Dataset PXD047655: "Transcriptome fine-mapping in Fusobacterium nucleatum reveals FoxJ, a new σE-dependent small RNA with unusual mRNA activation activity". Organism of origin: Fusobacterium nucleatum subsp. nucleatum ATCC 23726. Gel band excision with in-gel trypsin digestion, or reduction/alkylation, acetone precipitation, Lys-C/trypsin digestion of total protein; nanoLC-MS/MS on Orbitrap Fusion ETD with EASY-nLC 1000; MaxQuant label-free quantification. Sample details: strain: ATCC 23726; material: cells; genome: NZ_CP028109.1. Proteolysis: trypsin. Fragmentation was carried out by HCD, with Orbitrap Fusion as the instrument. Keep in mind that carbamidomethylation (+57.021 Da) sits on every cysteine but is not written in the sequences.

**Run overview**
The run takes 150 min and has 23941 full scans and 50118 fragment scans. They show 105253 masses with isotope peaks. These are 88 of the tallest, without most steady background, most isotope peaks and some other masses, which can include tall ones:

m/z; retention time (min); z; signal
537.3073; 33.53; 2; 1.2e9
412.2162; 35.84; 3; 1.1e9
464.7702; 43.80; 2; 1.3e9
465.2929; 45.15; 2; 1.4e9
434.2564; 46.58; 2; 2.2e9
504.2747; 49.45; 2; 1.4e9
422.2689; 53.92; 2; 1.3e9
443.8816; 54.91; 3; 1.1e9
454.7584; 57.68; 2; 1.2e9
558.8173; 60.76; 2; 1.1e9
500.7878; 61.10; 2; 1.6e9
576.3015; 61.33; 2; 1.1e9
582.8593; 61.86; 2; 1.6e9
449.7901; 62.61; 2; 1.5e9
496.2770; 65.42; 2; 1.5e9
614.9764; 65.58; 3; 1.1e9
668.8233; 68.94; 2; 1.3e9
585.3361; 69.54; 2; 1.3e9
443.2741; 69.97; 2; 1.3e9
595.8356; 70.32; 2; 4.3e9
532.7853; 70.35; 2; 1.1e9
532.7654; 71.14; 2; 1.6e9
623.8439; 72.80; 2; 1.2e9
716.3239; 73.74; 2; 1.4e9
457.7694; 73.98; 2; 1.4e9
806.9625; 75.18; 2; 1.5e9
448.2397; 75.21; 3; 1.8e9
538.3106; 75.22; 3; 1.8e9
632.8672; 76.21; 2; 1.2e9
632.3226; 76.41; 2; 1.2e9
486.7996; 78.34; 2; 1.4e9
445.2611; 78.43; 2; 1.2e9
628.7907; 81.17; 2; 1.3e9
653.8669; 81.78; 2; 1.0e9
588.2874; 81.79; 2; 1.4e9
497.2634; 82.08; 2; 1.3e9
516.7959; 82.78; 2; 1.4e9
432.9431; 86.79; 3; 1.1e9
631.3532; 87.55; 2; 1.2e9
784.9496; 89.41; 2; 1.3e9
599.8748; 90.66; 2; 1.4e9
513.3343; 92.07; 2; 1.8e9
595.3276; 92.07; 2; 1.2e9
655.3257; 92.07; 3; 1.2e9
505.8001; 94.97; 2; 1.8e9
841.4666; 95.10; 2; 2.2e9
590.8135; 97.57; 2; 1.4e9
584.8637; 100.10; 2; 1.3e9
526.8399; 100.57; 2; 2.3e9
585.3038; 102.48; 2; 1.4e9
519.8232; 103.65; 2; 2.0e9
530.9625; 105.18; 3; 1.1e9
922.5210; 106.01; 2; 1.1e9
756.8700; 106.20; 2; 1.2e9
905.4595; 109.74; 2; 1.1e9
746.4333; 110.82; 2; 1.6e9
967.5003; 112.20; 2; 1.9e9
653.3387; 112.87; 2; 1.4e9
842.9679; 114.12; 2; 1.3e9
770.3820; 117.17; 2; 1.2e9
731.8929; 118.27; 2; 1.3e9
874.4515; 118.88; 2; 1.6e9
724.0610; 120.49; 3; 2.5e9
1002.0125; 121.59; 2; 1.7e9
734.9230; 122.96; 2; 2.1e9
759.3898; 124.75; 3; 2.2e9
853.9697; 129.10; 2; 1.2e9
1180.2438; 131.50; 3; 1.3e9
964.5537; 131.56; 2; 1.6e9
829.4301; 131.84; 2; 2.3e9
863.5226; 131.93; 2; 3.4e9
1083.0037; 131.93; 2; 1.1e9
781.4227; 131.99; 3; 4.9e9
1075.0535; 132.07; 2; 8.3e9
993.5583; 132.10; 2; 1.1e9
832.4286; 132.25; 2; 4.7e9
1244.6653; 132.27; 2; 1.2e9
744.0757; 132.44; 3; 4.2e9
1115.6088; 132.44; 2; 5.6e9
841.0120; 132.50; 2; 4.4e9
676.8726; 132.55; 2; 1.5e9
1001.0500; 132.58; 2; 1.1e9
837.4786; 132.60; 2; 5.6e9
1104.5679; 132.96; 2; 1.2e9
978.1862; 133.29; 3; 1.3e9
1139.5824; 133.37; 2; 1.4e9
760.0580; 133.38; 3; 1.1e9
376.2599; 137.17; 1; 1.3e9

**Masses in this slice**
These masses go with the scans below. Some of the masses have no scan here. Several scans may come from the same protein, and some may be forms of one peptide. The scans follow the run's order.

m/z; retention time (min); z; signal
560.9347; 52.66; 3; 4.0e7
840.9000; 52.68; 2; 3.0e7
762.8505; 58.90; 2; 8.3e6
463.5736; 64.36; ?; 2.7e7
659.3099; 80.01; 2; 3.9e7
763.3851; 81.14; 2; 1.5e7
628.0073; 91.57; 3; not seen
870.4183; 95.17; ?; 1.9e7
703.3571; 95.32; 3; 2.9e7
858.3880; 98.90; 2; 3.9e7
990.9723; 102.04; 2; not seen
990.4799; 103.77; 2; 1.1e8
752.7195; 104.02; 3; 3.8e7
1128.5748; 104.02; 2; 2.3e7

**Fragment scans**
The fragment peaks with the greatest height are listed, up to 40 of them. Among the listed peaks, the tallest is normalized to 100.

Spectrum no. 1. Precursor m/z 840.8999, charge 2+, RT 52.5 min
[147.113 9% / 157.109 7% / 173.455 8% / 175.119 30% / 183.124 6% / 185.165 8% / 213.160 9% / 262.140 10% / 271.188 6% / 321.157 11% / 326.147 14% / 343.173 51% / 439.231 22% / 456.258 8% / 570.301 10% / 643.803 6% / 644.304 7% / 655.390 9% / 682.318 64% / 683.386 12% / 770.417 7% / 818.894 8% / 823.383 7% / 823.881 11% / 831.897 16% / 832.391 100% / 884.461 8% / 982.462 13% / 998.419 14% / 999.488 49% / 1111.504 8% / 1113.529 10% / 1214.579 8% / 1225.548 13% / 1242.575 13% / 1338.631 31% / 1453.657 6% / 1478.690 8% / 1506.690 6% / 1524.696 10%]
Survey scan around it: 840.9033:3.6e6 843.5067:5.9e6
Assignment: RADLNLSNDNETYR - 99%
Protein: Organic solvent tolerance protein OstA (HMPREF0397_0253, D5RAL8)
Matched peaks: 175.119 y1; 439.231 y3; 682.318 y5; 998.419 y8; 1111.504 y9; 1225.548 y10; 1338.631 y11; 1453.657 y12; 1524.696 y13; 343.173 b3; 456.258 b4; 570.301 b5; 683.386 b6; 770.417 b7; 884.461 b8; 999.488 b9; 1113.529 b10; 1242.575 b11; 1506.690 b13; 157.109 y1-H2O; 321.157 y2-NH3; 326.147 b3-NH3; 982.462 b9-NH3; 655.390 a6; 1214.579 a11; 1478.690 a13; 831.897 precursor-H2O++; 832.391 precursor-NH3++

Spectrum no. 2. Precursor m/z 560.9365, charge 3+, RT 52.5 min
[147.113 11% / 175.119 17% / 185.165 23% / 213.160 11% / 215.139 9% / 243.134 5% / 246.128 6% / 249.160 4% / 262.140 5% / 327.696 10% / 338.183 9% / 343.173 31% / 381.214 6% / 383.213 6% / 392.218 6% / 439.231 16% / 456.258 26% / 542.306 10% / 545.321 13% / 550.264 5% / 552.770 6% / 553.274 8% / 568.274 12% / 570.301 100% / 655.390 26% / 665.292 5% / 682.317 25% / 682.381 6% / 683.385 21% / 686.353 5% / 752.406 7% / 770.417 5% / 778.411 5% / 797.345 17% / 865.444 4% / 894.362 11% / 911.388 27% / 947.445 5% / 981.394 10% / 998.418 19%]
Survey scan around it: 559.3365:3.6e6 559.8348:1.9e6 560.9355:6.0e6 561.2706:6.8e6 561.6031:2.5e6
Same neutral mass as scan 1, in a different charge state and at about the same time. The peaks in common include that scan's b4, b5, b6, b7, y1, y3, y5 and y8.
Assignment: RADLNLSNDNETYR - 99%
Protein: Organic solvent tolerance protein OstA (HMPREF0397_0253, D5RAL8)
Matched peaks: 175.119 y1; 338.183 y2; 439.231 y3; 568.274 y4; 682.317 y5; 797.345 y6; 911.388 y7; 998.418 y8; 343.173 b3; 456.258 b4; 570.301 b5; 683.385 b6; 770.417 b7; 550.264 y4-H2O; 665.292 y5-NH3; 894.362 y7-NH3; 981.394 y8-NH3; 553.274 b5-NH3; 752.406 b7-H2O; 542.306 a5; 655.390 a6

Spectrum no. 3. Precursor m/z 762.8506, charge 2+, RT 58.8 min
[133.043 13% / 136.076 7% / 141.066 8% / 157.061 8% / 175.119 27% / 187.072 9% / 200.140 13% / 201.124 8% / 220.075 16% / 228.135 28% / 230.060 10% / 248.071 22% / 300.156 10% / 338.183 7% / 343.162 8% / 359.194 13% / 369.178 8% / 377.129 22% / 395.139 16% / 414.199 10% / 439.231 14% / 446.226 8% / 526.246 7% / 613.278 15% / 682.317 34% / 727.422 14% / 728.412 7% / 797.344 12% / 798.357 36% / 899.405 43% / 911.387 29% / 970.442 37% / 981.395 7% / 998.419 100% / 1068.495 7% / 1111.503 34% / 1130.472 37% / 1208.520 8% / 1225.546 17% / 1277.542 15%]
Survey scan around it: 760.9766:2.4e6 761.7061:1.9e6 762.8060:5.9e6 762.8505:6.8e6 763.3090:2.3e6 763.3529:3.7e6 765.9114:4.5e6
Against scan 1, the neutral mass is about 156.10 Da lighter. The peaks in common include that scan's y1, y3, y5, y8, y9 and y10. Shifted by that mass: that scan's b3 to 187.072 (b2 here), b4 to 300.156 (b3 here), b5 to 414.199 (b4 here).
Assignment: ADLNLSNDNETYR - 99%
Protein: Organic solvent tolerance protein OstA (HMPREF0397_0253, D5RAL8)
Matched peaks: 175.119 y1; 338.183 y2; 439.231 y3; 682.317 y5; 797.344 y6; 911.387 y7; 998.419 y8; 1111.503 y9; 1225.546 y10; 613.278 y10++; 187.072 b2; 300.156 b3; 414.199 b4; 981.395 y8-NH3; 1208.520 y10-NH3; 200.140 internal LN-CO; 201.124 internal LS; 228.135 internal LN; 343.162 internal DLN; 136.076 imm. Y
Looks chimeric with: CSFCATGQSGYMR, charge 2, m/z 762.81; its peaks: 248.071 b2; 395.139 b3; 526.246 y4; 798.357 y7; 899.405 y8; 970.442 y9; 1130.472 y10; 1277.542 y11

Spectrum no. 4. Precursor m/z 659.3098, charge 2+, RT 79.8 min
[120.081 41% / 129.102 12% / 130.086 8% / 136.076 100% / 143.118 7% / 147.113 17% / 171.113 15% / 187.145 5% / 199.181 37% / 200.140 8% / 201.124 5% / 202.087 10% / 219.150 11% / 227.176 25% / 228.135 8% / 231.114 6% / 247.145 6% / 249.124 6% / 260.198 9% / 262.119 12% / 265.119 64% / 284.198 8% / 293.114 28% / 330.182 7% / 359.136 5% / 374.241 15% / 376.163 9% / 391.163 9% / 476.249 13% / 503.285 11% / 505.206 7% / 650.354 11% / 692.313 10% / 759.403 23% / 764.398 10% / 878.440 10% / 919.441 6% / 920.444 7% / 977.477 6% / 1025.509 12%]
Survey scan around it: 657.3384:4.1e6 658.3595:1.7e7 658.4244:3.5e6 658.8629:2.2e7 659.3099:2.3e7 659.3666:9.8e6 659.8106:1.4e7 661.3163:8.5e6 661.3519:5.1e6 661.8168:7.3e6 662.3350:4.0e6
Assignment: YEFNNFENIK - 99%
Protein: Organic solvent tolerance protein OstA (HMPREF0397_0253, D5RAL8)
Matched peaks: 147.113 y1; 260.198 y2; 374.241 y3; 503.285 y4; 650.354 y5; 764.398 y6; 878.440 y7; 1025.509 y8; 293.114 b2; 129.102 y1-H2O; 130.086 y1-NH3; 265.119 a2; 200.140 internal NI-CO; 228.135 internal NI; 262.119 internal FN; 376.163 internal FNN; 391.163 internal EFN; 505.206 internal EFNN; 120.081 imm. F; 136.076 imm. Y

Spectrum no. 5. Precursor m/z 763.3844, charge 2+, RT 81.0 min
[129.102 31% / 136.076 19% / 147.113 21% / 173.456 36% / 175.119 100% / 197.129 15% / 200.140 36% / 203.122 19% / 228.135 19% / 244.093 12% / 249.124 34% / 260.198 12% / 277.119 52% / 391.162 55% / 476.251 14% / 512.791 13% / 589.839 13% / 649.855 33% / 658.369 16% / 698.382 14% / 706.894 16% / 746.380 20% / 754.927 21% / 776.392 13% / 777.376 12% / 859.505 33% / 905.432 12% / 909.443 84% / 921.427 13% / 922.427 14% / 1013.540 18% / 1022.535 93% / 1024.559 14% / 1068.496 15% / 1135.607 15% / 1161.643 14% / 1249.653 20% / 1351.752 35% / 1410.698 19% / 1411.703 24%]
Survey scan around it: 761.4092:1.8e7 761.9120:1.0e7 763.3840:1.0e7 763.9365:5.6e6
Assignment: FENIIYNNTLER - 99%
Protein: Organic solvent tolerance protein OstA (HMPREF0397_0253, D5RAL8)
Matched peaks: 175.119 y1; 746.380 y6; 909.443 y7; 1022.535 y8; 1135.607 y9; 1249.653 y10; 277.119 b2; 391.162 b3; 249.124 a2; 200.140 internal NI-CO; 228.135 internal NI; 244.093 internal EN; 136.076 imm. Y

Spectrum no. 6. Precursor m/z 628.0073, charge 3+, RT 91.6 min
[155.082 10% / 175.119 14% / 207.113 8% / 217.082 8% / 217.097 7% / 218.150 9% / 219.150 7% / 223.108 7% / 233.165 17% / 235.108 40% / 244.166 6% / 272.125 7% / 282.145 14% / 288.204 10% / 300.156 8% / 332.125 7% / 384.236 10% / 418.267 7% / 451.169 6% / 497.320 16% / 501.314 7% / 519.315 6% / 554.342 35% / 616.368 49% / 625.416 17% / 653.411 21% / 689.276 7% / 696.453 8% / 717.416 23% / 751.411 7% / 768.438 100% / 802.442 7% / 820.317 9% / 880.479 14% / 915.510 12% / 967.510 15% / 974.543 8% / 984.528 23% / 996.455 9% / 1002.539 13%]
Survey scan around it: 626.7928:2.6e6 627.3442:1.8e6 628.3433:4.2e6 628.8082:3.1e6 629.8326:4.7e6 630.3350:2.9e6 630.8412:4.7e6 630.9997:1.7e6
Assignment: RNILGVDFSYTPTTVAK - 99%
Protein: Organic solvent tolerance protein OstA (HMPREF0397_0253, D5RAL8)
Matched peaks: 218.150 y2; 418.267 y4; 519.315 y5; 616.368 y6; 717.416 y7; 880.479 y8; 967.510 y9; 384.236 b3; 497.320 b4; 554.342 b5; 653.411 b6; 768.438 b7; 915.510 b8; 1002.539 b9; 751.411 b7-NH3; 984.528 b9-H2O; 625.416 a6; 974.543 a9; 207.113 internal FS-CO; 217.097 internal FS-H2O; 235.108 internal FS; 272.125 internal GVD; 282.145 internal TPT-H2O; 300.156 internal TPT

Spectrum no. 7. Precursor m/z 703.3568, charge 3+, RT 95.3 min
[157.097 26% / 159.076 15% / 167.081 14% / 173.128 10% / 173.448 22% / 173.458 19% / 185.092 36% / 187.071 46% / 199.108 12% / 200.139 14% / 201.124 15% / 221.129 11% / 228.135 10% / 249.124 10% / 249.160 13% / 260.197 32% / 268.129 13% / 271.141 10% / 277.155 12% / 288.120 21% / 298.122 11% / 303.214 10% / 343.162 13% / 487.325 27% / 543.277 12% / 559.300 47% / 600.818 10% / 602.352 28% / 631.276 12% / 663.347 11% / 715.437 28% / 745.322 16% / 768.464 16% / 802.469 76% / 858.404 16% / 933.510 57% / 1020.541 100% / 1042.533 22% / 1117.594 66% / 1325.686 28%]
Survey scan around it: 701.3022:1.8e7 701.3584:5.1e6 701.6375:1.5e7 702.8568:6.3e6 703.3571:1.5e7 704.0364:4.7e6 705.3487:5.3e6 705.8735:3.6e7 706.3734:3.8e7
Assignment: VGNYTFTPSVSYNFLDRK - 90%
Protein: Organic solvent tolerance protein OstA (HMPREF0397_0253, D5RAL8)
Matched peaks: 303.214 y2; 1042.533 y8; 1325.686 y11; 663.347 y11++; 157.097 b2; 271.141 b3
Looks chimeric with: ADTPSMSLDNILK, charge 2, m/z 702.86; its peaks: 187.071 b2; 260.197 y2; 288.120 b3; 487.325 y4; 602.352 y5; 715.437 y6; 802.469 y7; 933.510 y8; 1020.541 y9; 1117.594 y10

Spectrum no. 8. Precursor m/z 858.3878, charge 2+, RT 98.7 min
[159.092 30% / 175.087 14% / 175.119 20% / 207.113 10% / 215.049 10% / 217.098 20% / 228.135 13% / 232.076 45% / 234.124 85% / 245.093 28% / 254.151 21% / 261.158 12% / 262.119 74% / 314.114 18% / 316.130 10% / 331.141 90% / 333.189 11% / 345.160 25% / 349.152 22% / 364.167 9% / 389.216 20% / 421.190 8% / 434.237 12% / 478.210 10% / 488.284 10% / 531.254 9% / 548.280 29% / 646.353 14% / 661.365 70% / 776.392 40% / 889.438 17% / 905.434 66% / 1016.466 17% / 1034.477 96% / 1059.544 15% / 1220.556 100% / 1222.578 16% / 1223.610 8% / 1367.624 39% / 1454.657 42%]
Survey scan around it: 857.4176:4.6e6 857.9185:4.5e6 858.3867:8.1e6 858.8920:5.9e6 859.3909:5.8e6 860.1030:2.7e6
Assignment: NFSFWEEDINTSAR - 99%
Protein: Organic solvent tolerance protein OstA (HMPREF0397_0253, D5RAL8)
Matched peaks: 175.119 y1; 333.189 y3; 434.237 y4; 548.280 y5; 661.365 y6; 776.392 y7; 905.434 y8; 1034.477 y9; 1220.556 y10; 1367.624 y11; 1454.657 y12; 262.119 b2; 349.152 b3; 531.254 y5-NH3; 1016.466 y9-H2O; 245.093 b2-NH3; 331.141 b3-H2O; 478.210 b4-H2O; 234.124 a2; 228.135 internal IN; 316.130 internal WE; 421.190 internal SFW; 159.092 imm. W

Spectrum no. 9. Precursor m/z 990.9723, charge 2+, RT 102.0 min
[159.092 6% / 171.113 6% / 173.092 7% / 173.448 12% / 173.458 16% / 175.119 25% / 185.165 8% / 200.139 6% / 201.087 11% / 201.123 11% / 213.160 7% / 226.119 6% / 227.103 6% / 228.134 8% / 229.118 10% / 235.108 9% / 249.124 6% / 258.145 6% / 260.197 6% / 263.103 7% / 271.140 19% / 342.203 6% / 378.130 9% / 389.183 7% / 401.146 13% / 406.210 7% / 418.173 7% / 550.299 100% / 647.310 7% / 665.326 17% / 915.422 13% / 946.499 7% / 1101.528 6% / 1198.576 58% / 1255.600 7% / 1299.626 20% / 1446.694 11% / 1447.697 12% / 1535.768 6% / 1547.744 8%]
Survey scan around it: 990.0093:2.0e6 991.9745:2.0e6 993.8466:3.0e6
Against scan 7, this peptide measures about 127.12 Da lighter. Recurring here: that scan's b3. Shifted by that mass: scan 7's y8 to 915.422 (y7 here), y11 to 1198.576 (y10 here).
Assignment: VGNYTFTPSVSYN[Deamidated]FLDR - 99%
Protein: Organic solvent tolerance protein OstA (HMPREF0397_0253, D5RAL8)
Matched peaks: 175.119 y1; 550.299 y4; 665.326 y5; 915.422 y7; 1101.528 y9; 1198.576 y10; 1299.626 y11; 1446.694 y12; 1547.744 y13; 271.140 b3; 647.310 y5-H2O; 201.123 internal LD-CO; 229.118 internal LD; 235.108 internal N[Deamidated]F-CO; 249.124 internal TF; 263.103 internal N[Deamidated]F; 1447.697 y12 M+1

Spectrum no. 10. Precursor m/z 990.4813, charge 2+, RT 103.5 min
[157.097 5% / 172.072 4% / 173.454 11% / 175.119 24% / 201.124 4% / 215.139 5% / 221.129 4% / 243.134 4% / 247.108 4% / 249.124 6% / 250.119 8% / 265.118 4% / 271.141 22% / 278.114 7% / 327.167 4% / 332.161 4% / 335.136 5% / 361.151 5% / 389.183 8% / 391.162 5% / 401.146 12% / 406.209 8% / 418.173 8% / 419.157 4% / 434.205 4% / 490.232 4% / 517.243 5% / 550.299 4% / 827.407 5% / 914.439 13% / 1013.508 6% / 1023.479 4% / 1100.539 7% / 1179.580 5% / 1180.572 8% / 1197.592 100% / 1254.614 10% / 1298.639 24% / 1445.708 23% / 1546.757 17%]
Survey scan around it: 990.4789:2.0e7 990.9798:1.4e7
Against scan 9, the neutral mass is about 0.98 Da lighter. The peaks in common include that scan's b3, y1 and y4. Moved by the same mass: scan 9's y7 to 914.439, y9 to 1100.539, y10 to 1197.592, y11 to 1298.639, y12 to 1445.708.
Assignment: VGNYTFTPSVSYNFLDR - 99%
Protein: Organic solvent tolerance protein OstA (HMPREF0397_0253, D5RAL8)
Matched peaks: 175.119 y1; 550.299 y4; 827.407 y6; 914.439 y7; 1013.508 y8; 1100.539 y9; 1197.592 y10; 1298.639 y11; 1445.708 y12; 1546.757 y13; 157.097 b2; 271.141 b3; 434.205 b4; 1179.580 y10-H2O; 1180.572 y10-NH3; 517.243 b5-H2O; 406.209 a4; 172.072 internal GN; 221.129 internal TF-CO; 247.108 internal YT-H2O; 249.124 internal TF; 250.119 internal NY-CO; 265.118 internal YT; 278.114 internal NY; 335.136 internal GNY; 490.232 internal NFLD

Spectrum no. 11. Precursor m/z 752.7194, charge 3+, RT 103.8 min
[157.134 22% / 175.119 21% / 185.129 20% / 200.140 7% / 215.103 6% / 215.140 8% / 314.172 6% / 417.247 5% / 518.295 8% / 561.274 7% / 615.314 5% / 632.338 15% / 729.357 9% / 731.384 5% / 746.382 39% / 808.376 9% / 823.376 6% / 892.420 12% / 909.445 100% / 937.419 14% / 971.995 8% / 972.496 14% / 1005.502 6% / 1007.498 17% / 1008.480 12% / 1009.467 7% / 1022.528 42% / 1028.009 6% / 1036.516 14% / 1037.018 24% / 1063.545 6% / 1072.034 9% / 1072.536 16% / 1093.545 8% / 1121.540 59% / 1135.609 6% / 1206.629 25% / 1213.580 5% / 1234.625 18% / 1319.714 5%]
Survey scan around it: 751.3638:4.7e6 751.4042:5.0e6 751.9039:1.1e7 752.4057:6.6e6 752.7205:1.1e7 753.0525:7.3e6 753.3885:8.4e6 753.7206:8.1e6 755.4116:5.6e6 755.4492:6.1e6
Compared with scan 5, this peptide measures about 730.38 Da heavier. Shared peaks include that scan's y1, y6, y7, y8 and y9. Shifted by that mass: scan 5's b2 to 1007.498 (b8 here), b3 to 1121.540 (b9 here).
Assignment: LAEFNRFENIIYNNTLER - 99%
Protein: Organic solvent tolerance protein OstA (HMPREF0397_0253, D5RAL8)
Matched peaks: 175.119 y1; 417.247 y3; 518.295 y4; 632.338 y5; 746.382 y6; 909.445 y7; 1022.528 y8; 1135.609 y9; 971.995 y15++; 1036.516 y16++; 1072.034 y17++; 185.129 b2; 314.172 b3; 731.384 b6; 1007.498 b8; 1121.540 b9; 561.274 b9++; 1234.625 b10; 615.314 y5-NH3; 729.357 y6-NH3; 892.420 y7-NH3; 1005.502 y8-NH3; 1028.009 y16-NH3++; 157.134 a2; 1093.545 a9; 1206.629 a10; 215.140 internal TL; 972.496 y15++ M+1; 1037.018 y16++ M+1; 1072.536 y17++ M+1

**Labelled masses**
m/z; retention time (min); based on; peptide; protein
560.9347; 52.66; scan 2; RADLNLSNDNETYR; Organic solvent tolerance protein OstA (D5RAL8)
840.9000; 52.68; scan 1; RADLNLSNDNETYR; Organic solvent tolerance protein OstA (D5RAL8)
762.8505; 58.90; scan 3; ADLNLSNDNETYR; Organic solvent tolerance protein OstA (D5RAL8)
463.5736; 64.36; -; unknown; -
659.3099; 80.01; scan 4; YEFNNFENIK; Organic solvent tolerance protein OstA (D5RAL8)
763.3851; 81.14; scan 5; FENIIYNNTLER; Organic solvent tolerance protein OstA (D5RAL8)
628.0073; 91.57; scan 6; RNILGVDFSYTPTTVAK; Organic solvent tolerance protein OstA (D5RAL8)
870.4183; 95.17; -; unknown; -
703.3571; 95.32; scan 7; VGNYTFTPSVSYNFLDRK; Organic solvent tolerance protein OstA (D5RAL8)
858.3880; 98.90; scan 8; NFSFWEEDINTSAR; Organic solvent tolerance protein OstA (D5RAL8)
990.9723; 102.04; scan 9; VGNYTFTPSVSYN[Deamidated]FLDR; Organic solvent tolerance protein OstA (D5RAL8)
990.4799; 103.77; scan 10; VGNYTFTPSVSYNFLDR; Organic solvent tolerance protein OstA (D5RAL8)
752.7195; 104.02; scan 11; LAEFNRFENIIYNNTLER; Organic solvent tolerance protein OstA (D5RAL8)
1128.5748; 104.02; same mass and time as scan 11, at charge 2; LAEFNRFENIIYNNTLER; Organic solvent tolerance protein OstA (D5RAL8)

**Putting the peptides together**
- Scans 1, 2, 3, 4, 5, 6, 7, 8, 9, 10 and 11: 9 peptides of Organic solvent tolerance protein OstA (HMPREF0397_0253, D5RAL8). These scans cover residues 483-496, 498-524, 532-549 and 567-598 of its 1168 residues.